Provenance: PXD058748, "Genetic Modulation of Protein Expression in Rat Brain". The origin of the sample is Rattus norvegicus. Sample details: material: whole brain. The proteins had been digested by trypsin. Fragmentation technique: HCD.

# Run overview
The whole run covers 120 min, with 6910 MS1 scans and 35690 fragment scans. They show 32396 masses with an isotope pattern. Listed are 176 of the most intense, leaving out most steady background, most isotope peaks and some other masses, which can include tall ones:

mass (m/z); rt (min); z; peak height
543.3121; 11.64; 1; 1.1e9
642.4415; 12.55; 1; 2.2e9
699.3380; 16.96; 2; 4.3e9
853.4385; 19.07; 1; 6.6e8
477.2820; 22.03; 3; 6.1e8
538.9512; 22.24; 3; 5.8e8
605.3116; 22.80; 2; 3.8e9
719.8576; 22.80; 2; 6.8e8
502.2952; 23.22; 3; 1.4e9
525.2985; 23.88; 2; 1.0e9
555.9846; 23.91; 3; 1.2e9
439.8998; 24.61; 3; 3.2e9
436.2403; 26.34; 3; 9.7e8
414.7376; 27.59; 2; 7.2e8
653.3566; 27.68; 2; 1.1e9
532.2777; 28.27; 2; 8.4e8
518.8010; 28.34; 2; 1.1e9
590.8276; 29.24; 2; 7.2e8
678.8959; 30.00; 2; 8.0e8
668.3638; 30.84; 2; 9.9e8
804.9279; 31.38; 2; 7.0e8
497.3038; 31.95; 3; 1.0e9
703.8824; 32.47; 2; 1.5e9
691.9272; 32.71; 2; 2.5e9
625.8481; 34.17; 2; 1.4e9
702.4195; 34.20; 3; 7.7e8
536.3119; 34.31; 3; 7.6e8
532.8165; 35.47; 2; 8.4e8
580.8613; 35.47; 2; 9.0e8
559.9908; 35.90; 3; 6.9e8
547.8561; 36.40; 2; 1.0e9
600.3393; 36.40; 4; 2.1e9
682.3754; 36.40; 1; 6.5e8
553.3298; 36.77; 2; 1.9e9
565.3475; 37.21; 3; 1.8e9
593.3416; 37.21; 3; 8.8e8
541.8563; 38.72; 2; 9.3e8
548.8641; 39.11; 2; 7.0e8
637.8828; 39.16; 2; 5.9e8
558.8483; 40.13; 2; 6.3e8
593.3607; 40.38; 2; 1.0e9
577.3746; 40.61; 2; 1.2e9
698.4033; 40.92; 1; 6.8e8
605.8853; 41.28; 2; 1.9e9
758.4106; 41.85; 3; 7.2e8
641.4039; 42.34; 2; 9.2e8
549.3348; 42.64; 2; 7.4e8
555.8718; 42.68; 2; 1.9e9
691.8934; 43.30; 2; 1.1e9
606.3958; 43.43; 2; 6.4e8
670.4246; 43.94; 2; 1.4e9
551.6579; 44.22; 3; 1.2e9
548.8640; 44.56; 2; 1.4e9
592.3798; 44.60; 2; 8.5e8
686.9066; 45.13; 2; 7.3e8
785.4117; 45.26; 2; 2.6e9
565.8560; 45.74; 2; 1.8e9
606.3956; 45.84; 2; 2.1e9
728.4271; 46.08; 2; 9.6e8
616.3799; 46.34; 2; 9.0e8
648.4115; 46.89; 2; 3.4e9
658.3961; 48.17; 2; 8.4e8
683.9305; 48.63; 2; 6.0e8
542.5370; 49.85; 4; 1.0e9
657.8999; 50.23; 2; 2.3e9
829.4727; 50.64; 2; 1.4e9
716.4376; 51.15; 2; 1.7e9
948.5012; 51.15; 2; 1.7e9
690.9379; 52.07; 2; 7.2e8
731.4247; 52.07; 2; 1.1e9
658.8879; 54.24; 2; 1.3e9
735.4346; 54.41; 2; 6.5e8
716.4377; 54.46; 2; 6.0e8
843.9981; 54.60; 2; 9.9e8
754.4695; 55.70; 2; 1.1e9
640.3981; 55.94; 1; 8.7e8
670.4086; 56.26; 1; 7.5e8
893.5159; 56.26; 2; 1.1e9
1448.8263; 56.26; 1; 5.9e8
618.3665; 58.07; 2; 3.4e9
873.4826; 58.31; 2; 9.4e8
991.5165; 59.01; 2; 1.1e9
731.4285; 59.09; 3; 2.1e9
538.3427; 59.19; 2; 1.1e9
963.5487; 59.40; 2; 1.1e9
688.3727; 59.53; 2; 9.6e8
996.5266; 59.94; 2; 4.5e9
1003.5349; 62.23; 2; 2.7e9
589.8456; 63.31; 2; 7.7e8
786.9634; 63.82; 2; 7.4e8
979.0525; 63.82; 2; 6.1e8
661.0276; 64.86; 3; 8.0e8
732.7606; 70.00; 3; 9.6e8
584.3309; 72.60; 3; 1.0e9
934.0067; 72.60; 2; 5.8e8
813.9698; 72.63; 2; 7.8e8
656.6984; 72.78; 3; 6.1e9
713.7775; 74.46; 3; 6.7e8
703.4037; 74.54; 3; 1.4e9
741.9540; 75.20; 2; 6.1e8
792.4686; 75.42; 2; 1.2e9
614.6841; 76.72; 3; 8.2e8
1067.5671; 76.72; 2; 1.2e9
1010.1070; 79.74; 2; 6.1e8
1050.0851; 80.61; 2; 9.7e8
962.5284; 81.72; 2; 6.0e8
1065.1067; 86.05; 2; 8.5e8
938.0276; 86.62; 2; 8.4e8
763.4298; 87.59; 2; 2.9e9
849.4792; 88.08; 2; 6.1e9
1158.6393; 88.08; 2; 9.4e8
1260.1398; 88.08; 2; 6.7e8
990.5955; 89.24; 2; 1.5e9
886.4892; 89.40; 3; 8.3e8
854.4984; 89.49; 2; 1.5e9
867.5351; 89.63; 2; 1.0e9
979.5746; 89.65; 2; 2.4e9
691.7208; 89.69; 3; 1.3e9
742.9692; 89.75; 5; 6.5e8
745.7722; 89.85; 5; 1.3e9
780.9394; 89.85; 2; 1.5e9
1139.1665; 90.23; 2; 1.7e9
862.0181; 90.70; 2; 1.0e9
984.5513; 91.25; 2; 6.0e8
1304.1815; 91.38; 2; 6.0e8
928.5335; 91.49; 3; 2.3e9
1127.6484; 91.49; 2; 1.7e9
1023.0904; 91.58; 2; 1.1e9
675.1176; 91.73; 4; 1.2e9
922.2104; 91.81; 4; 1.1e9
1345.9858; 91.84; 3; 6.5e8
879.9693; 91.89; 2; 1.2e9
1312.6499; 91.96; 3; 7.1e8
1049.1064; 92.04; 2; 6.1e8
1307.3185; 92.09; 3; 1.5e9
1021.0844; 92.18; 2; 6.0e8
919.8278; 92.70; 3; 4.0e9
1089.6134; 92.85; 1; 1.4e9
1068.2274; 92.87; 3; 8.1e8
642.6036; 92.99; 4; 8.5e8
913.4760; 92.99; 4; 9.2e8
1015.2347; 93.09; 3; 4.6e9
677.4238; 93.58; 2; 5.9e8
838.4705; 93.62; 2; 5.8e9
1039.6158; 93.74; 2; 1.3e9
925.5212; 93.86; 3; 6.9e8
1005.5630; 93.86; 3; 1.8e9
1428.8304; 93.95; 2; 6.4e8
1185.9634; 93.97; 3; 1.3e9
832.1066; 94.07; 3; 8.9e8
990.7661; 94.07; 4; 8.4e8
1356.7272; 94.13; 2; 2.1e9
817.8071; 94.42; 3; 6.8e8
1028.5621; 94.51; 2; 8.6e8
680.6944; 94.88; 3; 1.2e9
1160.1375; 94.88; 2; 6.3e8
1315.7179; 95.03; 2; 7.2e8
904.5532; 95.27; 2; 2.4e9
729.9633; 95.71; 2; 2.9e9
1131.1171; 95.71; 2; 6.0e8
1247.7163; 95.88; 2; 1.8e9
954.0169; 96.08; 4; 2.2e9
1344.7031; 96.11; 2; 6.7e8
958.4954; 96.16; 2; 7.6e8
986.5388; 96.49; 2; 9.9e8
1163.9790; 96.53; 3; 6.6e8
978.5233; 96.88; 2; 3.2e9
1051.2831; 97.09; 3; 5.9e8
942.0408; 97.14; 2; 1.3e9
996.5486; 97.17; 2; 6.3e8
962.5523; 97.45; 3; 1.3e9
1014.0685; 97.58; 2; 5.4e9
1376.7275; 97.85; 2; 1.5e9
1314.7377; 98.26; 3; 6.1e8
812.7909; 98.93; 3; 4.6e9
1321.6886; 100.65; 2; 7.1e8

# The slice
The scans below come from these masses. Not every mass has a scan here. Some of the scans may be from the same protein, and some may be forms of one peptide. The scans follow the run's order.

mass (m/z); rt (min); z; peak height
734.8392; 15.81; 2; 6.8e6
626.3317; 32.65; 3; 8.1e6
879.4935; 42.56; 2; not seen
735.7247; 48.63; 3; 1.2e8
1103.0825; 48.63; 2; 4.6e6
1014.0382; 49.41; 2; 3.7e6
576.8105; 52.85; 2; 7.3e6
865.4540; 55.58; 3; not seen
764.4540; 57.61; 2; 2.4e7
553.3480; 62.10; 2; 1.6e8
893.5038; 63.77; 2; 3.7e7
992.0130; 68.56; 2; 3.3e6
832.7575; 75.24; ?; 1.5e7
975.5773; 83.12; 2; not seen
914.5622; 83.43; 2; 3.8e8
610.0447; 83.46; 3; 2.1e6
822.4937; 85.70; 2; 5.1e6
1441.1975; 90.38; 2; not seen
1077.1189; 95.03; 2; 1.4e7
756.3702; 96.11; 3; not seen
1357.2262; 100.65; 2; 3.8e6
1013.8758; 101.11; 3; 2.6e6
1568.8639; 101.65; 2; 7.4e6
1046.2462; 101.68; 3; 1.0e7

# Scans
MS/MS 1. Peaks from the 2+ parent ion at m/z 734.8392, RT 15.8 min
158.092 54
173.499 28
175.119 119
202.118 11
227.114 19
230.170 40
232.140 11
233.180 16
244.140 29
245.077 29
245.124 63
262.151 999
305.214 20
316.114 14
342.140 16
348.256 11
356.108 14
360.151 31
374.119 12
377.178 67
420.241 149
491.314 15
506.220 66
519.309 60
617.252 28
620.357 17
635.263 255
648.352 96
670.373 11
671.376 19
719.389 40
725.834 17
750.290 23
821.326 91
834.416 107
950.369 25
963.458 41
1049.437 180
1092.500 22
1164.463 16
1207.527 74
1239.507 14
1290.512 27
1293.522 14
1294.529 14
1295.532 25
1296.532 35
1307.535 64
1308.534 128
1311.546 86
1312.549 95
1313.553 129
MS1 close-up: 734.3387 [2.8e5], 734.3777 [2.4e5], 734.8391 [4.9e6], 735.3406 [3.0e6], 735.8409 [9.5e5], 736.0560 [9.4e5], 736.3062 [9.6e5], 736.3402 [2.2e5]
Interpretation: [TMTpro]-DVEADEEDSR
Certainty: 0.99
From: Eukaryotic translation initiation factor 2 subunit 2 (Eif2s2, A6KI11)
Ion assignments: {"y1 +R": 175.119, "y2 +S": 262.151, "y3 +D": 377.178, "y4 +E": 506.220, "y5 +E": 635.263, "y6 +D": 750.290, "y7 +A": 821.326, "y8 +E": 950.369, "y9 +V": 1049.437, "b1 +[TMTpro]-D": 420.241, "b2 +V": 519.309, "b3 +E": 648.352, "b4 +A": 719.389, "b5 +D": 834.416, "b6 +E": 963.458, "b7 +E": 1092.500, "b8 +D": 1207.527, "y1-NH3": 158.092, "y2-H2O": 244.140, "y2-NH3": 245.124, "y3-NH3": 360.151, "y5-H2O": 617.252, "a2": 491.314, "a3": 620.357, "precursor-H2O 2+": 725.834, "int. DE": 245.077, "int. EAD": 316.114, "int. DEE-H2O": 356.108, "int. DEE": 374.119, "tag ion": 305.214}

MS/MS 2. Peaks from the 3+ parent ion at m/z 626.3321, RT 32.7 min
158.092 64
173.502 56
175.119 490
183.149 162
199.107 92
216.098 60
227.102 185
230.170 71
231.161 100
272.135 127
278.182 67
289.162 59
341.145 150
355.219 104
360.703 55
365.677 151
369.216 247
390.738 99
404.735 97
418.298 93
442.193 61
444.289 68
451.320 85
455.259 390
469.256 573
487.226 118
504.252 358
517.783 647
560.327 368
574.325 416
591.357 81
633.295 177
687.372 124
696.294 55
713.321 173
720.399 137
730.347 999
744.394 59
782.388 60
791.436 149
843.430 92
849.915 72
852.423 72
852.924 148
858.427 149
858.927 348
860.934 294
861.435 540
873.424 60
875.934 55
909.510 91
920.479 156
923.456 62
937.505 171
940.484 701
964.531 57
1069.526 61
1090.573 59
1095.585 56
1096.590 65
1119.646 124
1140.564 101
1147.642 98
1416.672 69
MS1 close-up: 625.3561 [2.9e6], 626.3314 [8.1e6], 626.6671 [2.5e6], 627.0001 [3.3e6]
Interpretation: [TMTpro]-RFEAEPLPENTNR
Certainty: 0.99
From: Phosphatidylinositol 4-kinase type 2-alpha (Pi4k2a, Q99M64)
Ion assignments: {"y1 +R": 175.119, "y2 +N": 289.162, "y4 +NT": 504.252, "y5 +E": 633.295, "y6 +P": 730.347, "y6 2+": 365.677, "y7 +L": 843.430, "y8 +P": 940.484, "y9 +E": 1069.526, "y10 +A": 1140.564, "y12 +FE": 1416.672, "b1 2+ +[TMTpro]-R": 231.161, "b3 2+ +FE": 369.216, "b4 2+ +A": 404.735, "b5 +E": 937.505, "b5 2+": 469.256, "b6 2+ +P": 517.783, "b7 +L": 1147.642, "b7 2+": 574.325, "b9 2+ +PE": 687.372, "b10 2+ +N": 744.394, "y1-NH3": 158.092, "y2-NH3": 272.135, "y4-NH3": 487.226, "y6-NH3": 713.321, "y8-NH3": 923.456, "b2-NH3": 591.357, "b3-NH3": 720.399, "b3-NH3 2+": 360.703, "b4-NH3": 791.436, "b5-NH3": 920.479, "a5": 909.510, "a7": 1119.646, "int. EP-CO": 199.107, "int. NT": 216.098, "int. EP": 227.102, "int. PEN": 341.145, "int. PENT": 442.193}

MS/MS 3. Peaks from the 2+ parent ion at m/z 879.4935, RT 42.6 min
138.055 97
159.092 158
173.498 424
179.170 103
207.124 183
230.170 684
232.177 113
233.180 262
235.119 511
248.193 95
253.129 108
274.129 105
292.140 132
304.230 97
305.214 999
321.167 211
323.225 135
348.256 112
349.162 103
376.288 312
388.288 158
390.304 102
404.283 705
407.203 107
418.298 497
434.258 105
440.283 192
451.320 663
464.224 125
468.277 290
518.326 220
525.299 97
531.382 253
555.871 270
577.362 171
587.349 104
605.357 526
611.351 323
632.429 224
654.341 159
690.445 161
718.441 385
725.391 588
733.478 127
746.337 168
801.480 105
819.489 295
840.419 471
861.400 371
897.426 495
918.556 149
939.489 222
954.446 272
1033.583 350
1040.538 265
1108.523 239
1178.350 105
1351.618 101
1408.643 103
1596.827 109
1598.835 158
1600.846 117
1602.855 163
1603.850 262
Interpretation: [TMTpro]-VNSITVDNC[Carbamidomethyl]K[TMTpro]
Certainty: 0.90
From: Adenylyl cyclase-associated protein 2 (Cap2, P52481)
Ion assignments: {"y1 +K[TMTpro]": 451.320, "y2 +C[Carbamidomethyl]": 611.351, "y3 +N": 725.391, "y4 +D": 840.419, "y5 +V": 939.489, "y6 +T": 1040.538, "b1 +[TMTpro]-V": 404.283, "b2 +N": 518.326, "b3 +S": 605.357, "b4 +I": 718.441, "b5 +T": 819.489, "b6 +V": 918.556, "b7 +D": 1033.583, "b3-H2O": 587.349, "b5-H2O": 801.480, "a1": 376.288, "a3": 577.362, "a4": 690.445, "tag ion": 305.214}

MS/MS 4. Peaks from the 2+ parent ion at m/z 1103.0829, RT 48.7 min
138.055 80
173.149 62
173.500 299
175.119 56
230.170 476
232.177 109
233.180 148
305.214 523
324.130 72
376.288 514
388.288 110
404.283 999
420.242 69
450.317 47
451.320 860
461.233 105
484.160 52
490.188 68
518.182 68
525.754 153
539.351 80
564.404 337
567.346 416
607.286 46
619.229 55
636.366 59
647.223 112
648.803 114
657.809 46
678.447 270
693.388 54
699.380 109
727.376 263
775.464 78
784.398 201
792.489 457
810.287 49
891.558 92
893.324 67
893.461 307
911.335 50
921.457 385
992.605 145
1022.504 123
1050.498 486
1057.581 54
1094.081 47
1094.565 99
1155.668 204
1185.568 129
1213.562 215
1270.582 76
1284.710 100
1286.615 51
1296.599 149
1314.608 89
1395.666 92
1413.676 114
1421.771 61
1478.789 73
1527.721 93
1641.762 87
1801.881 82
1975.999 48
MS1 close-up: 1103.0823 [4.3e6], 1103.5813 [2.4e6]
Interpretation: [TMTpro]-VYC[Carbamidomethyl]GHEYTVNNLK[TMTpro]
Certainty: 0.99
From: Hydroxyacylglutathione hydrolase, mitochondrial (Hagh, A6HCX7)
Ion assignments: {"y1 +K[TMTpro]": 451.320, "y2 +L": 564.404, "y3 +N": 678.447, "y4 +N": 792.489, "y5 +V": 891.558, "y6 +T": 992.605, "y7 +Y": 1155.668, "y8 +E": 1284.710, "y9 +H": 1421.771, "y10 +G": 1478.789, "y12 +YC[Carbamidomethyl]": 1801.881, "b1 +[TMTpro]-V": 404.283, "b2 +Y": 567.346, "b3 +C[Carbamidomethyl]": 727.376, "b4 +G": 784.398, "b5 +H": 921.457, "b6 +E": 1050.498, "b6 2+": 525.754, "b7 +Y": 1213.562, "b7 2+": 607.286, "b8 +T": 1314.608, "b8 2+": 657.809, "b9 +V": 1413.676, "b10 +N": 1527.721, "b11 +N": 1641.762, "y4-NH3": 775.464, "b8-H2O": 1296.599, "b8-H2O 2+": 648.803, "b9-H2O": 1395.666, "a1": 376.288, "a2": 539.351, "a3": 699.380, "a5": 893.461, "a6": 1022.504, "a7": 1185.568, "a8": 1286.615, "precursor-H2O 2+": 1094.081, "precursor-NH3 2+": 1094.565, "int. GHE": 324.130, "int. C[Carbamidomethyl]GHE": 484.160, "int. YC[Carbamidomethyl]GH": 518.182, "tag ion": 305.214}

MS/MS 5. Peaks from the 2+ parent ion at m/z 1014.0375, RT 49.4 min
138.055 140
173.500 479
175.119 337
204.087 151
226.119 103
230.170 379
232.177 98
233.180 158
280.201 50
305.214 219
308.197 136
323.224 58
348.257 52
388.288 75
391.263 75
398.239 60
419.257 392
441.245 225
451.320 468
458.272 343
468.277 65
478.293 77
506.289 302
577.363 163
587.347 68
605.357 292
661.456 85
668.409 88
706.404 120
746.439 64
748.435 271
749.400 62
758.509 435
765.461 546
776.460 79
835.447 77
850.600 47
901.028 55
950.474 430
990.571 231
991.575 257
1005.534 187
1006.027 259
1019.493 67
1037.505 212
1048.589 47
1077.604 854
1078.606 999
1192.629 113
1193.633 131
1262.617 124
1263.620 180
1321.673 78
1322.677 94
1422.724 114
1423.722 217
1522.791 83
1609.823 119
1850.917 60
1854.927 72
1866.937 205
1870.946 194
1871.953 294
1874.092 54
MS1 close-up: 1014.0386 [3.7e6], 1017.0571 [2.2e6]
Interpretation: [TMTpro]-NSVTEDSPQPPLPSVR
Certainty: 0.99
From: TP53-binding protein 1 (Tp53bp1, F1M842)
Ion assignments: {"y1 +R": 175.119, "y4 +PSV": 458.272, "y6 +PL": 668.409, "y7 +P": 765.461, "y9 +PQ": 990.571, "y10 +S": 1077.604, "y11 +D": 1192.629, "y12 +E": 1321.673, "y13 +T": 1422.724, "b1 +[TMTpro]-N": 419.257, "b2 +S": 506.289, "b3 +V": 605.357, "b4 +T": 706.404, "b5 +E": 835.447, "b6 +D": 950.474, "b7 +S": 1037.505, "b9 +PQ": 1262.617, "y4-NH3": 441.245, "y7-NH3": 748.435, "b3-H2O": 587.347, "b7-H2O": 1019.493, "a1": 391.263, "a2": 478.293, "a3": 577.363, "precursor-NH3 2+": 1005.534, "int. PQ": 226.119, "int. PPL": 308.197, "tag ion": 305.214, "y9 isotope": 991.575, "precursor-NH3 2+ isotope": 1006.027, "y10 isotope": 1078.606, "y11 isotope": 1193.633, "b9 isotope": 1263.620, "y12 isotope": 1322.677}

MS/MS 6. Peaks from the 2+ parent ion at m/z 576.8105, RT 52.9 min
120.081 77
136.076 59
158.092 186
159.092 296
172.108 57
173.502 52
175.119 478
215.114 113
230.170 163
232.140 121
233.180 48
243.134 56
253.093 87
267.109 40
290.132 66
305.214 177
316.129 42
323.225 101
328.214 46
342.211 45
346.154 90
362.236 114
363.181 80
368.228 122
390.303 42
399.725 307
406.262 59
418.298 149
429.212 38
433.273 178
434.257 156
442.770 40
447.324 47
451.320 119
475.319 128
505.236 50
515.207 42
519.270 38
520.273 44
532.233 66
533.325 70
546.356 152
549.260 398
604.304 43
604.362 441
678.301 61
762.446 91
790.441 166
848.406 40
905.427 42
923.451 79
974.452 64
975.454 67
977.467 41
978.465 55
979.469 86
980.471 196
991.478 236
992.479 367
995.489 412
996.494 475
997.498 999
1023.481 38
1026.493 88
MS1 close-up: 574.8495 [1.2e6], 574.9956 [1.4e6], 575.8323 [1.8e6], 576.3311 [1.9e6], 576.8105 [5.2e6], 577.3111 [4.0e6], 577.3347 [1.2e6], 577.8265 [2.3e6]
Interpretation: [TMTpro]-GLEWMGR
Certainty: 0.99
From: Immunoglobulin V-set domain-containing protein (A0ABK0LFX0)
Ion assignments: {"y1 +R": 175.119, "y2 +G": 232.140, "y3 +M": 363.181, "y4 +W": 549.260, "y5 +E": 678.301, "b1 +[TMTpro]-G": 362.236, "b2 +L": 475.319, "b3 +E": 604.362, "b4 +W": 790.441, "y1-NH3": 158.092, "y2-NH3": 215.114, "y3-NH3": 346.154, "y4-NH3": 532.233, "a2": 447.324, "a4": 762.446, "int. LEW": 429.212, "Imm-W": 159.092, "tag ion": 305.214}

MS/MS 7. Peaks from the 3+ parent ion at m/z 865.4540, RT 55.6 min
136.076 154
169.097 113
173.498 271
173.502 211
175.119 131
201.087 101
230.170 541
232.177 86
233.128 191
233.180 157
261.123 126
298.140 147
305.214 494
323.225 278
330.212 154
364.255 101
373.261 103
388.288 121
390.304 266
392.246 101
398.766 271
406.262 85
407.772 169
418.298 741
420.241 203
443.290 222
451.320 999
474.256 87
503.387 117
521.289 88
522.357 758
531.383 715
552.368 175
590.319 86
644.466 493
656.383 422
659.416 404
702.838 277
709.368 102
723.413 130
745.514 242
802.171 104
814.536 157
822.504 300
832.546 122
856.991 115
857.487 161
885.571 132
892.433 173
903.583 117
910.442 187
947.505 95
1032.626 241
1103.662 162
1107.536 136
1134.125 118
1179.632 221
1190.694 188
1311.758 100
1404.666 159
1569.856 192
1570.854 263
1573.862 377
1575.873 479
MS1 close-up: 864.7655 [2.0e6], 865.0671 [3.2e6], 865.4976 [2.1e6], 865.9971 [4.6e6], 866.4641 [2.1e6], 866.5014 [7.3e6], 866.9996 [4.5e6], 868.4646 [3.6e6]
Interpretation: [TMTpro]-LIITSAEASPAEC[Carbamidomethyl]C[Carbamidomethyl]QHAK[TMTpro]
Certainty: 0.99
From: GTPase activating protein and VPS9 domains 1 (Gapvd1, D4A022)
Ion assignments: {"y1 +K[TMTpro]": 451.320, "y2 +A": 522.357, "y3 +H": 659.416, "y3 2+": 330.212, "y5 +C[Carbamidomethyl]Q": 947.505, "y5 2+": 474.256, "y6 +C[Carbamidomethyl]": 1107.536, "y9 +PAE": 1404.666, "y9 2+": 702.838, "b1 +[TMTpro]-L": 418.298, "b2 +I": 531.383, "b3 +I": 644.466, "b4 +T": 745.514, "b5 +S": 832.546, "b6 +A": 903.583, "b7 +E": 1032.626, "b8 +A": 1103.662, "b9 +S": 1190.694, "b5-H2O": 814.536, "b6-H2O": 885.571, "a1": 390.304, "a2": 503.387, "int. PA": 169.097, "int. AE": 201.087, "int. PAE": 298.140, "tag ion": 305.214}

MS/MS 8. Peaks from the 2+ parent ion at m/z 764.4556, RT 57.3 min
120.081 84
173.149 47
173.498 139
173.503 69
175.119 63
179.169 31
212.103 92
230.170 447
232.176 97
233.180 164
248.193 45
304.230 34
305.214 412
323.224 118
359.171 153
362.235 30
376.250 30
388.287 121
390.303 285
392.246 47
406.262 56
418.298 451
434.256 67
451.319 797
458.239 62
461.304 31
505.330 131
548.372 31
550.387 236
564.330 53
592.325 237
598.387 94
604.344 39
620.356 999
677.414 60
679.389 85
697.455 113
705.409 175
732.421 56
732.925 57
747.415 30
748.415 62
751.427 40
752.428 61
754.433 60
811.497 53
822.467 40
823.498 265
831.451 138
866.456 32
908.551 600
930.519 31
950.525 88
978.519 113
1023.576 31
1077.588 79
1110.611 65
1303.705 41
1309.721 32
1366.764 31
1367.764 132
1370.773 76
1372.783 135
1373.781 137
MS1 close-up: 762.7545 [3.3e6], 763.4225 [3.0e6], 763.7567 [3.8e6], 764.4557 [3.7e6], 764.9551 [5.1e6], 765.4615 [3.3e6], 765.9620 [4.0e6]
Interpretation: [TMTpro]-ISDPNFVK[TMTpro]
Certainty: 0.99
From: Phosphatidylinositol 4-kinase type 2-alpha (Pi4k2a, Q99M64)
Ion assignments: {"y1 +K[TMTpro]": 451.319, "y2 +V": 550.387, "y3 +F": 697.455, "y4 +N": 811.497, "y5 +P": 908.551, "y6 +D": 1023.576, "y7 +S": 1110.611, "b1 +[TMTpro]-I": 418.298, "b2 +S": 505.330, "b3 +D": 620.356, "b5 +PN": 831.451, "b6 +F": 978.519, "b7 +V": 1077.588, "a1": 390.303, "a6": 950.525, "int. PN": 212.103, "int. PNF": 359.171, "int. PNFV": 458.239, "Imm-F": 120.081, "tag ion": 305.214}

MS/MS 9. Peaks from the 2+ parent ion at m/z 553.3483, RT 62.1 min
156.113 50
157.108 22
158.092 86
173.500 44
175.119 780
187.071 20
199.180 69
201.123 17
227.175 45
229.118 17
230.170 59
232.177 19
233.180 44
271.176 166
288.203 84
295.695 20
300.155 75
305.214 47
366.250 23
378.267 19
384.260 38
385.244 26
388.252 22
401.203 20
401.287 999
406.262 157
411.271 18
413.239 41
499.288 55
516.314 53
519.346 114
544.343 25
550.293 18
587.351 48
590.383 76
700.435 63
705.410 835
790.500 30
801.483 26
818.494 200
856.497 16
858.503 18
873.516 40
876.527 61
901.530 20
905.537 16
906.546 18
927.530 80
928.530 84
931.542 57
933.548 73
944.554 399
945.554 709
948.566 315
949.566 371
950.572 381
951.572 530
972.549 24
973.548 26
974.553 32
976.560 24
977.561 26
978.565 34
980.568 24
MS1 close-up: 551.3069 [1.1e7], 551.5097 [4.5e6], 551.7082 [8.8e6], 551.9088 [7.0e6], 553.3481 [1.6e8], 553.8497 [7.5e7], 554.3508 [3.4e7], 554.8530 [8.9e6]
Interpretation: [TMTpro]-TIADIIR
Certainty: 0.85
Alternative assignments: [TMTpro]-TLADLIR (0.05)
These differ only by I and L, which have the same mass.
From: T-complex protein 1 subunit gamma (Cct3, Q6P502) (or a close relative)
Ion assignments for the leading candidate: {"y1 +R": 175.119, "y2 +I": 288.203, "y3 +I": 401.287, "y4 +D": 516.314, "y5 +A": 587.351, "y6 +I": 700.435, "b1 +[TMTpro]-T": 406.262, "b2 +I": 519.346, "b3 +A": 590.383, "b4 +D": 705.410, "b5 +I": 818.494, "y1-H2O": 157.108, "y1-NH3": 158.092, "y2-NH3": 271.176, "y3-NH3": 384.260, "y4-NH3": 499.288, "a1": 378.267, "a5": 790.500, "precursor-H2O 2+": 544.343, "int. AD": 187.071, "int. II-CO": 199.180, "int. DI-CO": 201.123, "int. II": 227.175, "int. DI": 229.118, "int. IAD": 300.155, "int. IADI": 413.239, "tag ion": 305.214}

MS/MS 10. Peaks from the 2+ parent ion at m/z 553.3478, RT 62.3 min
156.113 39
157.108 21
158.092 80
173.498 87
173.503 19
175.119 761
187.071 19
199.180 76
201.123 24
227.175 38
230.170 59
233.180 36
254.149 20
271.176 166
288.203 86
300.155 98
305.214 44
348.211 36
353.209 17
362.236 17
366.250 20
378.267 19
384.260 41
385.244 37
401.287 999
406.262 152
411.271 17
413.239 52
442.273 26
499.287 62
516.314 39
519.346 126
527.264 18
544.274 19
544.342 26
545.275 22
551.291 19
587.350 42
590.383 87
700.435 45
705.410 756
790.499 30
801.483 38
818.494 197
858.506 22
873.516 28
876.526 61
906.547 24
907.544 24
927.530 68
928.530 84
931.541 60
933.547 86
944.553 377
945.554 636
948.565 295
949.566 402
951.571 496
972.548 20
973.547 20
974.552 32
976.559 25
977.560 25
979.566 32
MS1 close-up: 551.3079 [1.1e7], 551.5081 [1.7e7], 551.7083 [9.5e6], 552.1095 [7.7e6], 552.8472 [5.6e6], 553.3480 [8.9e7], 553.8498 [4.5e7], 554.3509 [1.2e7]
The same precursor as scan 9 and at about the same time. The peaks in common include that scan's b4, b5, y1, y2, y3, y4, y5 and y6.
Interpretation: [TMTpro]-TIADIIR
Certainty: 0.85
Alternative assignments: [TMTpro]-TLADLIR (0.05)
These differ only by I and L, which have the same mass.
From: T-complex protein 1 subunit gamma (Cct3, Q6P502) (or a close relative)
Ion assignments for the leading candidate: {"y1 +R": 175.119, "y2 +I": 288.203, "y3 +I": 401.287, "y4 +D": 516.314, "y5 +A": 587.350, "y6 +I": 700.435, "b1 +[TMTpro]-T": 406.262, "b2 +I": 519.346, "b3 +A": 590.383, "b4 +D": 705.410, "b5 +I": 818.494, "y1-H2O": 157.108, "y1-NH3": 158.092, "y2-NH3": 271.176, "y3-NH3": 384.260, "y4-NH3": 499.287, "a1": 378.267, "a5": 790.499, "precursor-H2O 2+": 544.342, "int. AD": 187.071, "int. II-CO": 199.180, "int. II": 227.175, "int. IAD": 300.155, "int. IADI": 413.239, "tag ion": 305.214}

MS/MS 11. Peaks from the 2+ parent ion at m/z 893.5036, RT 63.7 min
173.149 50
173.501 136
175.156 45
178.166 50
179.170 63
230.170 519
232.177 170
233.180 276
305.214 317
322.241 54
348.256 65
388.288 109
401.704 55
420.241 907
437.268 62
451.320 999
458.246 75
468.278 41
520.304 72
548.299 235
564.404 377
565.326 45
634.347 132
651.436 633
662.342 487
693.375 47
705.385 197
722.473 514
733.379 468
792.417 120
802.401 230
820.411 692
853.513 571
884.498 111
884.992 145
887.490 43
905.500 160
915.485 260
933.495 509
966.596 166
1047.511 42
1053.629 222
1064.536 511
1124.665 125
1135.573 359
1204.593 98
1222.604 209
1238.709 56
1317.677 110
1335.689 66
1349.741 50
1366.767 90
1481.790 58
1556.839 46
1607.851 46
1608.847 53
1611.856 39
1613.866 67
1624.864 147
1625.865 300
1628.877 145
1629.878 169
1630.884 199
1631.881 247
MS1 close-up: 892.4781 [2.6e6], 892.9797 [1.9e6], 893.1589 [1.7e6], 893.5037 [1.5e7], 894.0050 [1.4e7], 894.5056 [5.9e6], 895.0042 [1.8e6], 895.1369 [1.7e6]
Interpretation: [TMTpro]-DQNASIMASLK[TMTpro]
Certainty: 0.99
From: Microtubule-associated protein 6 (Map6, Q63560)
Ion assignments: {"y1 +K[TMTpro]": 451.320, "y2 +L": 564.404, "y3 +S": 651.436, "y4 +A": 722.473, "y5 +M": 853.513, "y6 +I": 966.596, "y7 +S": 1053.629, "y8 +A": 1124.665, "y9 +N": 1238.709, "y10 +Q": 1366.767, "b1 +[TMTpro]-D": 420.241, "b2 +Q": 548.299, "b3 +N": 662.342, "b4 +A": 733.379, "b5 +S": 820.411, "b6 +I": 933.495, "b7 +M": 1064.536, "b8 +A": 1135.573, "b9 +S": 1222.604, "b10 +L": 1335.689, "y10-NH3": 1349.741, "b5-H2O": 802.401, "b6-H2O": 915.485, "b7-NH3": 1047.511, "b9-H2O": 1204.593, "b10-H2O": 1317.677, "a2": 520.304, "a3": 634.347, "a4": 705.385, "a5": 792.417, "a6": 905.500, "precursor-H2O 2+": 884.498, "precursor-NH3 2+": 884.992, "tag ion": 305.214}

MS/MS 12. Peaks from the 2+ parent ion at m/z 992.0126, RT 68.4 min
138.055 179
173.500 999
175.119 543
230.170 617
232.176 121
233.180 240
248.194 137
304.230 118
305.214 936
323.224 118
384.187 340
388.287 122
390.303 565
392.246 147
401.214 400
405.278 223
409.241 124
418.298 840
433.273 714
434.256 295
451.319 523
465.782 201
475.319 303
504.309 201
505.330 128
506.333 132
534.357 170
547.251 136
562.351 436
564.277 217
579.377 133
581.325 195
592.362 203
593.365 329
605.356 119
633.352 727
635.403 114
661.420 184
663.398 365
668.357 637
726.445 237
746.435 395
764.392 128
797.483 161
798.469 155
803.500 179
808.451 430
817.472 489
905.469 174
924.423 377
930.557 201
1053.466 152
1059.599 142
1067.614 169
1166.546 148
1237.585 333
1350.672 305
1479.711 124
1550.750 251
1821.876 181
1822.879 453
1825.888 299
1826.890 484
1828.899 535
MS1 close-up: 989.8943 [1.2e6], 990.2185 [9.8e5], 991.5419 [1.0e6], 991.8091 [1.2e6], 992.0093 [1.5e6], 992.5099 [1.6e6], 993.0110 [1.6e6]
Interpretation: [TMTpro]-QAEIAIEC[Carbamidomethyl]SIYPER
Certainty: 0.99
From: Phosphatidylinositol 4-kinase type 2-alpha (Pi4k2a, Q99M64)
Ion assignments: {"y1 +R": 175.119, "y3 +PE": 401.214, "y4 +Y": 564.277, "y6 +SI": 764.392, "y7 +C[Carbamidomethyl]": 924.423, "y8 +E": 1053.466, "y9 +I": 1166.546, "y10 +A": 1237.585, "y11 +I": 1350.672, "y12 +E": 1479.711, "y13 +A": 1550.750, "b1 +[TMTpro]-Q": 433.273, "b2 +A": 504.309, "b3 +E": 633.352, "b4 +I": 746.435, "b5 +A": 817.472, "b6 +I": 930.557, "b7 +E": 1059.599, "y3-NH3": 384.187, "y4-NH3": 547.251, "a1": 405.278, "a3": 605.356, "tag ion": 305.214}

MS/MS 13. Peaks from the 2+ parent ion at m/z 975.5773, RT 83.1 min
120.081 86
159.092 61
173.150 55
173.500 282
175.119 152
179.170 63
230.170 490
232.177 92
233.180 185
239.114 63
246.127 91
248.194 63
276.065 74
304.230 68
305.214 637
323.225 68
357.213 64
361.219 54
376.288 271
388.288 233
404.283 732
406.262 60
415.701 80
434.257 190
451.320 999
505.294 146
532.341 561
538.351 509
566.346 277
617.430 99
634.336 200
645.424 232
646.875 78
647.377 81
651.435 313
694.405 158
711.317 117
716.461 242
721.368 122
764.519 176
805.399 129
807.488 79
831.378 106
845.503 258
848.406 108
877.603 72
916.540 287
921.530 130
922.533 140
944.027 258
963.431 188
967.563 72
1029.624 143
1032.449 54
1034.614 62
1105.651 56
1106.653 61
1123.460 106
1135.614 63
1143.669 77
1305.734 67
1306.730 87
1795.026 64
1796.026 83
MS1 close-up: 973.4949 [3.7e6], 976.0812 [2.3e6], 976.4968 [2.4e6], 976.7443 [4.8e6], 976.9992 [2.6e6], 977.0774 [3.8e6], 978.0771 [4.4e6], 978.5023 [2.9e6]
Interpretation: [TMTpro]-VQIAEAINLQDK[TMTpro]
Certainty: 0.99
From: GTPase activating protein and VPS9 domains 1 (Gapvd1, D4A022)
Ion assignments: {"y1 +K[TMTpro]": 451.320, "y2 +D": 566.346, "y3 +Q": 694.405, "y4 +L": 807.488, "y5 +N": 921.530, "y6 +I": 1034.614, "y7 +A": 1105.651, "y9 +AE": 1305.734, "b1 +[TMTpro]-V": 404.283, "b2 +Q": 532.341, "b3 +I": 645.424, "b4 +A": 716.461, "b5 +E": 845.503, "b6 +A": 916.540, "b7 +I": 1029.624, "b8 +N": 1143.669, "a1": 376.288, "a3": 617.430, "tag ion": 305.214, "y5 isotope": 922.533, "y7 isotope": 1106.653, "y9 isotope": 1306.730}

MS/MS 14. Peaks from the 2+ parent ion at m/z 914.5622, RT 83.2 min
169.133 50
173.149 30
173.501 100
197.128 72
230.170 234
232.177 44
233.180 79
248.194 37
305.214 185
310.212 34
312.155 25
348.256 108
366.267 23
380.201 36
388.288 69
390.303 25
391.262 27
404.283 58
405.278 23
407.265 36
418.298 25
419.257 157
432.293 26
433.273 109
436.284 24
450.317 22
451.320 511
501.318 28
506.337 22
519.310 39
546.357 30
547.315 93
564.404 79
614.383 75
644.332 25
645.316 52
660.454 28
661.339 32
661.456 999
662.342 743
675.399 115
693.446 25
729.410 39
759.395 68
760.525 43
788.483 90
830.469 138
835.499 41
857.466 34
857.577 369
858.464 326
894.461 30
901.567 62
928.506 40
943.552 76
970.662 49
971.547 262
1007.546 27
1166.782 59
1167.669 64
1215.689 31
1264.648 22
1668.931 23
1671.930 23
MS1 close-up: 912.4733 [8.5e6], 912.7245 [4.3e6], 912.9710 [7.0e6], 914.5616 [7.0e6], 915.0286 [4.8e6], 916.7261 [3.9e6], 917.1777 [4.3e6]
Interpretation: [TMTpro]-NQDPVIPVPLK[TMTpro]
Certainty: 0.99
From: Microtubule-associated protein 6 (Map6, Q63560)
Ion assignments: {"y1 +K[TMTpro]": 451.320, "y2 +L": 564.404, "y3 +P": 661.456, "y4 +V": 760.525, "y5 +P": 857.577, "y6 +I": 970.662, "y8 +PV": 1166.782, "b1 +[TMTpro]-N": 419.257, "b2 +Q": 547.315, "b3 +D": 662.342, "b4 +P": 759.395, "b5 +V": 858.464, "b6 +I": 971.547, "b8 +PV": 1167.669, "b3-H2O": 644.332, "b3-NH3": 645.316, "a1": 391.262, "a5": 830.469, "a6": 943.552, "int. PV-CO": 169.133, "int. PV": 197.128, "int. PVI": 310.212, "int. DPV": 312.155, "int. PVIP": 407.265, "int. PVIPV": 506.337, "tag ion": 305.214}

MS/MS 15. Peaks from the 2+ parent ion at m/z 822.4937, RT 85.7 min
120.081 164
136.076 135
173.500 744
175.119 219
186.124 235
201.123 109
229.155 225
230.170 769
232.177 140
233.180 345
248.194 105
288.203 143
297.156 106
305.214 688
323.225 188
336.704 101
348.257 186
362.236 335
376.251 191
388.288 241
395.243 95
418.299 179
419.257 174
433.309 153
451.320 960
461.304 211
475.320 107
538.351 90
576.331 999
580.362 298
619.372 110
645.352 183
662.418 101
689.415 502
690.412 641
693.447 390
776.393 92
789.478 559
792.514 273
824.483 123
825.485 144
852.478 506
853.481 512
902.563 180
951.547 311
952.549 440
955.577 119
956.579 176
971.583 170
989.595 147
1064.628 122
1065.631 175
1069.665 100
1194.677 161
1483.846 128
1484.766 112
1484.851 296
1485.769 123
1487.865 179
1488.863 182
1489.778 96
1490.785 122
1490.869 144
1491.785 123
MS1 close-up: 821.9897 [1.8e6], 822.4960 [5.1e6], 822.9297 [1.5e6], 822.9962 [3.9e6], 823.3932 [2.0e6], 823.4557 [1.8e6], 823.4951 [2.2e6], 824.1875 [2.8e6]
Interpretation: [TMTpro]-GVDLYVLEK[TMTpro]
Certainty: 0.99
From: non-specific serine/threonine protein kinase (Tp53rka, A6JXF6)
Ion assignments: {"y1 +K[TMTpro]": 451.320, "y2 +E": 580.362, "y3 +L": 693.447, "y4 +V": 792.514, "y5 +Y": 955.577, "b1 +[TMTpro]-G": 362.236, "b2 +V": 461.304, "b3 +D": 576.331, "b4 +L": 689.415, "b5 +Y": 852.478, "b6 +V": 951.547, "b7 +L": 1064.628, "a2": 433.309, "a5": 824.483, "Imm-Y": 136.076, "tag ion": 305.214, "b5 isotope": 853.481}

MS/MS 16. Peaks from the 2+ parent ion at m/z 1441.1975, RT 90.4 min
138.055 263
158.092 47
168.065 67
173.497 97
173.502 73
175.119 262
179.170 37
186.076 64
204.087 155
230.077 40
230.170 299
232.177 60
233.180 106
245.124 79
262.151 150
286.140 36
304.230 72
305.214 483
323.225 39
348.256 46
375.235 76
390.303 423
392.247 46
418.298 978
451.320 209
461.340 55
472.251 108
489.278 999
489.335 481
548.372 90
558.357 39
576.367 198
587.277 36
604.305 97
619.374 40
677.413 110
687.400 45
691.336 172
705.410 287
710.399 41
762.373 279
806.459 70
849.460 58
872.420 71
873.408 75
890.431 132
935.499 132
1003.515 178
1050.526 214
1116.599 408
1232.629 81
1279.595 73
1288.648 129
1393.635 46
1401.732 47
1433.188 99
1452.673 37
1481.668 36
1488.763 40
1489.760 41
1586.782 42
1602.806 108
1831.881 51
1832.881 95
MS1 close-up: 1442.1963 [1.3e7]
Interpretation: [TMTpro]-LASETEDNDNSLGDILQASDNLSR
Certainty: 0.99
From: ADP-ribosylation factor-binding protein GGA3 (Gga3, A0A0G2JV04)
Ion assignments: {"y1 +R": 175.119, "y2 +S": 262.151, "y3 +L": 375.235, "y4 +N": 489.278, "y5 +D": 604.305, "y6 +S": 691.336, "y7 +A": 762.373, "y8 +Q": 890.431, "y9 +L": 1003.515, "y10 +I": 1116.599, "y12 +GD": 1288.648, "y13 +L": 1401.732, "y14 +S": 1488.763, "y15 +N": 1602.806, "y17 +ND": 1831.881, "b1 +[TMTpro]-L": 418.298, "b2 +A": 489.335, "b3 +S": 576.367, "b4 +E": 705.410, "b5 +T": 806.459, "b6 +E": 935.499, "b7 +D": 1050.526, "b9 +ND": 1279.595, "b10 +N": 1393.635, "y1-NH3": 158.092, "y2-NH3": 245.124, "y4-NH3": 472.251, "y5-NH3": 587.277, "y8-H2O": 872.420, "y8-NH3": 873.408, "b3-H2O": 558.357, "b4-H2O": 687.400, "a1": 390.303, "a2": 461.340, "a3": 548.372, "a4": 677.413, "int. DN": 230.077, "int. LGD": 286.140, "tag ion": 305.214, "y14 isotope": 1489.760, "y17 isotope": 1832.881}

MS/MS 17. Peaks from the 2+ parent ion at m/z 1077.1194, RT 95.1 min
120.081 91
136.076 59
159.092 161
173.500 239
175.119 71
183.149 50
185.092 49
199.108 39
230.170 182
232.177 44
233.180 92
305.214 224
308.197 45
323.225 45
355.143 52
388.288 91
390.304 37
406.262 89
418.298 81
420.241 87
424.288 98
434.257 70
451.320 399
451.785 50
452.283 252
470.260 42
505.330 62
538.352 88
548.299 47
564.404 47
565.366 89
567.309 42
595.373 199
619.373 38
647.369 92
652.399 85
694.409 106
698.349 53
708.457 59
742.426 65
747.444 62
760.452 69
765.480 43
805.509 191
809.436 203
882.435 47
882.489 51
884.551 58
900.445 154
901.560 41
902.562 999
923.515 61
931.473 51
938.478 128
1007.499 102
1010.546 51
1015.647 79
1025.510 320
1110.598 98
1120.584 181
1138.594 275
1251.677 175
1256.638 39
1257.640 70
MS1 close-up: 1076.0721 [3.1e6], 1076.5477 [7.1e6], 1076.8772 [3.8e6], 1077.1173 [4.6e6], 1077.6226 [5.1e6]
Interpretation: [TMTpro]-FLEDESLLPPLGSK[TMTpro]
Certainty: 0.99
From: Phospholipase (Pld2, F1LPQ4)
Ion assignments: {"y1 +K[TMTpro]": 451.320, "y2 +S": 538.352, "y3 +G": 595.373, "y4 +L": 708.457, "y5 +P": 805.509, "y6 +P": 902.562, "y7 +L": 1015.647, "b1 +[TMTpro]-F": 452.283, "b2 +L": 565.366, "b3 +E": 694.409, "b4 +D": 809.436, "b5 +E": 938.478, "b6 +S": 1025.510, "b7 +L": 1138.594, "b8 +L": 1251.677, "y6-H2O": 884.551, "b6-H2O": 1007.499, "b7-H2O": 1120.584, "a1": 424.288, "a7": 1110.598, "int. LPP": 308.197, "Imm-F": 120.081, "tag ion": 305.214}

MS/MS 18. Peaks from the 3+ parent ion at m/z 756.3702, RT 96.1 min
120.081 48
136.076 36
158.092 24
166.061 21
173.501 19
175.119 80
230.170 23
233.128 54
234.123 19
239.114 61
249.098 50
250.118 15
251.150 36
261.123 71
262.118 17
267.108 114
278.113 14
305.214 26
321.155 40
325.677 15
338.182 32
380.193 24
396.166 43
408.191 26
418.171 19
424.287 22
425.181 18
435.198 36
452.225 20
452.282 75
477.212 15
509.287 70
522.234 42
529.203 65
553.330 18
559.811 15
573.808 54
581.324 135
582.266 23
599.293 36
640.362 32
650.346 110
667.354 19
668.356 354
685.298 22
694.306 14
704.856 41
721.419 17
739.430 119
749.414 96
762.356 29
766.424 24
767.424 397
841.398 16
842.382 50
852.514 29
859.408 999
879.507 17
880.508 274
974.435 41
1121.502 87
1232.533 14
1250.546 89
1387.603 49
Interpretation: [TMTpro]-FESVIHEFDPYFNYR
Certainty: 0.99
From: Dolichyl-diphosphooligosaccharide--protein glycosyltransferase subunit STT3A (Stt3a, A0A8I6AND0)
Ion assignments: {"y1 +R": 175.119, "y2 +Y": 338.182, "y3 +N": 452.225, "y4 +F": 599.293, "y5 +Y": 762.356, "y6 +P": 859.408, "y7 +D": 974.435, "y8 +F": 1121.502, "y9 +E": 1250.546, "y10 +H": 1387.603, "y10 2+": 694.306, "b1 +[TMTpro]-F": 452.282, "b2 +E": 581.324, "b3 +S": 668.356, "b4 +V": 767.424, "b5 +I": 880.508, "b6 2+ +H": 509.287, "b7 2+ +E": 573.808, "b9 2+ +FD": 704.856, "y1-NH3": 158.092, "y2-NH3": 321.155, "y3-NH3": 435.198, "y4-NH3": 582.266, "y6-NH3": 842.382, "y9-H2O": 1232.533, "y10-H2O 2+": 685.298, "b3-H2O": 650.346, "b4-H2O": 749.414, "a1": 424.287, "a2": 553.330, "a3": 640.362, "a4": 739.430, "a5": 852.514, "int. PY-CO": 233.128, "int. FN-CO": 234.123, "int. HE-CO": 239.114, "int. HE-H2O": 249.098, "int. NY-CO": 250.118, "int. IH": 251.150, "int. PY": 261.123, "int. FN": 262.118, "int. HE": 267.108, "int. NY": 278.113, "int. IHE": 380.193, "int. PYF": 408.191, "int. YFN": 425.181, "int. PYFN": 522.234, "int. HEFD": 529.203, "Imm-F": 120.081, "Imm-Y": 136.076, "tag ion": 305.214}

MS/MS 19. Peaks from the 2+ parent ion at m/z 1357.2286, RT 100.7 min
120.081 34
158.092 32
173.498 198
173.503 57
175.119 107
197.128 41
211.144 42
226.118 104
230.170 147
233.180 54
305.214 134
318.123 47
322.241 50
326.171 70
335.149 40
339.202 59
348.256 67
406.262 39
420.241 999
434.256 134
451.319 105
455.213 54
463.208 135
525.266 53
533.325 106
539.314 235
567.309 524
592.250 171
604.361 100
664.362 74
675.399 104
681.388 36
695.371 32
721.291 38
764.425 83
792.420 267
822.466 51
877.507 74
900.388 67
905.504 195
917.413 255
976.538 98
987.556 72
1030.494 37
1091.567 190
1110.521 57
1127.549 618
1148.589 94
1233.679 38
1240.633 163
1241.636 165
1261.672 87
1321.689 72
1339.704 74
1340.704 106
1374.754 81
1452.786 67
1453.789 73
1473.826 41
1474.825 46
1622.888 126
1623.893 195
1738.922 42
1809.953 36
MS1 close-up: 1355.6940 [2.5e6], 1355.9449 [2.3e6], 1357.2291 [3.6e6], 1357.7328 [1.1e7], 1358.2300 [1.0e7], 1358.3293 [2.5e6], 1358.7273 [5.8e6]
Interpretation: [TMTpro]-DFPQLADGLLVIPLPVEEQC[Carbamidomethyl]R
Certainty: 0.99
From: Astrotactin-2 (Astn2, A0A096MK06)
Ion assignments: {"y1 +R": 175.119, "y2 +C[Carbamidomethyl]": 335.149, "y3 +Q": 463.208, "y4 +E": 592.250, "y5 +E": 721.291, "y7 +PV": 917.413, "y8 +L": 1030.494, "y9 +P": 1127.549, "y10 +I": 1240.633, "y11 +V": 1339.704, "y12 +L": 1452.786, "y14 +GL": 1622.888, "b1 +[TMTpro]-D": 420.241, "b2 +F": 567.309, "b3 +P": 664.362, "b4 +Q": 792.420, "b5 +L": 905.504, "b6 +A": 976.538, "b7 +D": 1091.567, "b8 +G": 1148.589, "b9 +L": 1261.672, "b10 +L": 1374.754, "b11 +V": 1473.826, "y1-NH3": 158.092, "y2-NH3": 318.123, "y7-NH3": 900.388, "y9-NH3": 1110.521, "y11-H2O": 1321.689, "a2": 539.314, "a4": 764.425, "a5": 877.507, "a9": 1233.679, "int. PV": 197.128, "int. IP": 211.144, "int. PQ": 226.118, "int. PVE": 326.171, "int. PQL": 339.202, "int. PVEE": 455.213, "int. PQLAD": 525.266, "Imm-F": 120.081, "tag ion": 305.214, "y10 isotope": 1241.636, "y11 isotope": 1340.704, "y12 isotope": 1453.789, "b11 isotope": 1474.825, "y14 isotope": 1623.893}

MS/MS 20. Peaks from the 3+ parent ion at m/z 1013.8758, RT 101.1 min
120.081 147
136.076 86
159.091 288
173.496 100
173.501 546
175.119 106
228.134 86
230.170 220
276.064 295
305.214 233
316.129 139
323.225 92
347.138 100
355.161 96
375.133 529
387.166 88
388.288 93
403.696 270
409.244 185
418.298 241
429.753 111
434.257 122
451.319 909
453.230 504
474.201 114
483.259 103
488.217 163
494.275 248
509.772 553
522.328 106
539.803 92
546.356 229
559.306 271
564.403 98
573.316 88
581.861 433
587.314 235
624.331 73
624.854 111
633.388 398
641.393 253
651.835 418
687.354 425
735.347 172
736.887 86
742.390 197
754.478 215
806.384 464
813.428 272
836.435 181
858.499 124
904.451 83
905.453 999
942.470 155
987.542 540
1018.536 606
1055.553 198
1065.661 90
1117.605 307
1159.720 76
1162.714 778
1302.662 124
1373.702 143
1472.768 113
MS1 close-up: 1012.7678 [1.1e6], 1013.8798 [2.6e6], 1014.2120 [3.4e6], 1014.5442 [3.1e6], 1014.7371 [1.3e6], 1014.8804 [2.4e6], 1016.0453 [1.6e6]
Interpretation: [TMTpro]-IQSPQEWEAVQALTVLEAC[Carbamidomethyl]MK[TMTpro]
Certainty: 0.99
From: ADP-ribosylation factor-binding protein GGA3 (Gga3, A0A0G2JV04)
Ion assignments: {"y1 +K[TMTpro]": 451.319, "y3 +C[Carbamidomethyl]M": 742.390, "y4 +A": 813.428, "y5 +E": 942.470, "y6 +L": 1055.553, "b1 +[TMTpro]-I": 418.298, "b2 +Q": 546.356, "b3 +S": 633.388, "b5 +PQ": 858.499, "b6 +E": 987.542, "b8 +WE": 1302.662, "b9 +A": 1373.702, "b10 +V": 1472.768, "y15-NH3 2+": 1018.536, "int. PQE": 355.161, "int. WEA": 387.166, "int. LEAC[Carbamidomethyl]": 474.201, "Imm-W": 159.091, "tag ion": 305.214}

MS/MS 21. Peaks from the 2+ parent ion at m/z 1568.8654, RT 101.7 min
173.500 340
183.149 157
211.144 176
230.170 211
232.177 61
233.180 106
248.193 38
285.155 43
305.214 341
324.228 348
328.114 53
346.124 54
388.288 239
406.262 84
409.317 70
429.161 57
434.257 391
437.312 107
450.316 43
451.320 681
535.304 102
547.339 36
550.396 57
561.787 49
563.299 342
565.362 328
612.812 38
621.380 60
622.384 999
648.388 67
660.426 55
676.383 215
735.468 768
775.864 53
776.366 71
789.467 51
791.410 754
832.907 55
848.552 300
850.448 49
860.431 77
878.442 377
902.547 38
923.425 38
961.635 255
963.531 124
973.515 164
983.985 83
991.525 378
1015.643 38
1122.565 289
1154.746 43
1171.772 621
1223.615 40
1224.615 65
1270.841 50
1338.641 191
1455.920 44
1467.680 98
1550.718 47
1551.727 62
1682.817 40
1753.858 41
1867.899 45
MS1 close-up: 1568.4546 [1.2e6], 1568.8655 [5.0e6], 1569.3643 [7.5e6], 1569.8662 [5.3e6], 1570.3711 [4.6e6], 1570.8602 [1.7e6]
Interpretation: [TMTpro]-EELDSLMTDETIANVPILILGNK[TMTpro]
Certainty: 0.99
From: Small COPII coat GTPase SAR1B (Sar1b, Q5HZY2)
Ion assignments: {"y1 +K[TMTpro]": 451.320, "y2 +N": 565.362, "y3 +G": 622.384, "y4 +L": 735.468, "y5 +I": 848.552, "y6 +L": 961.635, "y8 +PI": 1171.772, "y9 +V": 1270.841, "y11 +AN": 1455.920, "b1 +[TMTpro]-E": 434.257, "b2 +E": 563.299, "b3 +L": 676.383, "b4 +D": 791.410, "b5 +S": 878.442, "b6 +L": 991.525, "b7 +M": 1122.565, "b8 +T": 1223.615, "b9 +D": 1338.641, "b10 +E": 1467.680, "y8-NH3": 1154.746, "b5-H2O": 860.431, "b6-H2O": 973.515, "b11-H2O": 1550.718, "a1": 406.262, "a2": 535.304, "a3": 648.388, "a5": 850.448, "a6": 963.531, "int. PI-CO": 183.149, "int. PI": 211.144, "int. ANV": 285.155, "int. PIL": 324.228, "int. TDE-H2O": 328.114, "int. TDE": 346.124, "int. PILI": 437.312, "int. PILIL": 550.396, "tag ion": 305.214, "b11-H2O isotope": 1551.727}

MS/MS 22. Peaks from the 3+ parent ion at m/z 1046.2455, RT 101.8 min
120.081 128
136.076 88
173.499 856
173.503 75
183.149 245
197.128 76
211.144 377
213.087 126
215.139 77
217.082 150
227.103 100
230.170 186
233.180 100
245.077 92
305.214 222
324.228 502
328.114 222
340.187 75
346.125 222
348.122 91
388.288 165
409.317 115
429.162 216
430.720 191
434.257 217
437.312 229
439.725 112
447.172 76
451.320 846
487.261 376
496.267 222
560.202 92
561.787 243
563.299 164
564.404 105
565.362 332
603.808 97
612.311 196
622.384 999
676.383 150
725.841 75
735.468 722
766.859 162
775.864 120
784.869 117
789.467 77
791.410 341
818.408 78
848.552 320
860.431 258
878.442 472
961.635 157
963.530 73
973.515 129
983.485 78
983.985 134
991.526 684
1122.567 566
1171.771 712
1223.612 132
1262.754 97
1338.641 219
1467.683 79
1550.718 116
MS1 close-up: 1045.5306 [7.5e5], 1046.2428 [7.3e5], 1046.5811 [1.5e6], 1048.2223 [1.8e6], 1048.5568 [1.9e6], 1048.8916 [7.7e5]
Same neutral mass as scan 21, in a different charge state and at about the same time. Recurring here: scan 21's b10, y1, y2, y3, y4, y5, y6 and y8.
Interpretation: [TMTpro]-EELDSLMTDETIANVPILILGNK[TMTpro]
Certainty: 0.99
From: Small COPII coat GTPase SAR1B (Sar1b, Q5HZY2)
Ion assignments: {"y1 +K[TMTpro]": 451.320, "y2 +N": 565.362, "y3 +G": 622.384, "y4 +L": 735.468, "y5 +I": 848.552, "y6 +L": 961.635, "y8 +PI": 1171.771, "b1 +[TMTpro]-E": 434.257, "b2 +E": 563.299, "b3 +L": 676.383, "b4 +D": 791.410, "b5 +S": 878.442, "b6 +L": 991.526, "b7 +M": 1122.567, "b8 +T": 1223.612, "b9 +D": 1338.641, "b10 +E": 1467.683, "b5-H2O": 860.431, "b6-H2O": 973.515, "b11-H2O": 1550.718, "a6": 963.530, "int. PI-CO": 183.149, "int. VP": 197.128, "int. PI": 211.144, "int. TI": 215.139, "int. TD": 217.082, "int. DE": 245.077, "int. PIL": 324.228, "int. TDE-H2O": 328.114, "int. TDE": 346.125, "int. MTD": 348.122, "int. PILI": 437.312, "int. TDET": 447.172, "tag ion": 305.214}

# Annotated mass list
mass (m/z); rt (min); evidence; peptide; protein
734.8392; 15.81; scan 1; [TMTpro]-DVEADEEDSR; Eif2s2
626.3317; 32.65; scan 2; [TMTpro]-RFEAEPLPENTNR; Pi4k2a
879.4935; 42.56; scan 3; [TMTpro]-VNSITVDNC[Carbamidomethyl]K[TMTpro]; Cap2
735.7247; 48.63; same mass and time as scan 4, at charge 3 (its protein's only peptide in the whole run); [TMTpro]-VYC[Carbamidomethyl]GHEYTVNNLK[TMTpro]; Hagh (rests on one peptide)
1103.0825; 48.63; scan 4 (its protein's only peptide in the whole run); [TMTpro]-VYC[Carbamidomethyl]GHEYTVNNLK[TMTpro]; Hagh (rests on one peptide)
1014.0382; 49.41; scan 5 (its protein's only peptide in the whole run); [TMTpro]-NSVTEDSPQPPLPSVR; Tp53bp1 (rests on one peptide)
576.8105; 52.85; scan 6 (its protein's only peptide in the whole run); [TMTpro]-GLEWMGR; Immunoglobulin V-set domain-containing protein (A0ABK0LFX0) (rests on one peptide)
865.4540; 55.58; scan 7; [TMTpro]-LIITSAEASPAEC[Carbamidomethyl]C[Carbamidomethyl]QHAK[TMTpro]; Gapvd1
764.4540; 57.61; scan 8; [TMTpro]-ISDPNFVK[TMTpro]; Pi4k2a
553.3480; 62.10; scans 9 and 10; [TMTpro]-TIADIIR; Cct3 (or a close relative)
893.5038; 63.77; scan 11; [TMTpro]-DQNASIMASLK[TMTpro]; Map6
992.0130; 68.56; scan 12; [TMTpro]-QAEIAIEC[Carbamidomethyl]SIYPER; Pi4k2a
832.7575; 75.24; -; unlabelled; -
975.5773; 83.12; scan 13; [TMTpro]-VQIAEAINLQDK[TMTpro]; Gapvd1
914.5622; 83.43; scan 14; [TMTpro]-NQDPVIPVPLK[TMTpro]; Map6
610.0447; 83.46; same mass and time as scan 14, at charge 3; [TMTpro]-NQDPVIPVPLK[TMTpro]; Map6
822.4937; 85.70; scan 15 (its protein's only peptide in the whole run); [TMTpro]-GVDLYVLEK[TMTpro]; Tp53rka (rests on one peptide)
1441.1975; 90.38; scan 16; [TMTpro]-LASETEDNDNSLGDILQASDNLSR; Gga3
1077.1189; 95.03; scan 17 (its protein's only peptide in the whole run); [TMTpro]-FLEDESLLPPLGSK[TMTpro]; Pld2 (rests on one peptide)
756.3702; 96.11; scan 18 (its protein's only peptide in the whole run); [TMTpro]-FESVIHEFDPYFNYR; Stt3a (rests on one peptide)
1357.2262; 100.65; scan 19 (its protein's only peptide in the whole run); [TMTpro]-DFPQLADGLLVIPLPVEEQC[Carbamidomethyl]R; Astn2 (rests on one peptide)
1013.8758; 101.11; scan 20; [TMTpro]-IQSPQEWEAVQALTVLEAC[Carbamidomethyl]MK[TMTpro]; Gga3
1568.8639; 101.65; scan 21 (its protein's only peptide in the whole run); [TMTpro]-EELDSLMTDETIANVPILILGNK[TMTpro]; Sar1b (rests on one peptide)
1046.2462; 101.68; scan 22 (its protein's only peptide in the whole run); [TMTpro]-EELDSLMTDETIANVPILILGNK[TMTpro]; Sar1b (rests on one peptide)

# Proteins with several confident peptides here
- Scans 2, 8 and 12: 3 peptides of Phosphatidylinositol 4-kinase type 2-alpha (Pi4k2a, Q99M64). These scans cover residues 115-128, 275-287 and 387-394 of its 478 residues.
- Scans 7 and 13: 2 peptides of GTPase activating protein and VPS9 domains 1 (Gapvd1, D4A022). These scans cover residues 58-75 and 1143-1154 of its 1457 residues.
- Scans 11 and 14: 2 peptides of Microtubule-associated protein 6 (Map6, Q63560). These scans cover residues 791-801 and 887-897 of its 952 residues.
- Scans 16 and 20: 2 peptides of ADP-ribosylation factor-binding protein GGA3 (Gga3, A0A0G2JV04). These scans cover residues 54-74 and 265-288 of its 727 residues.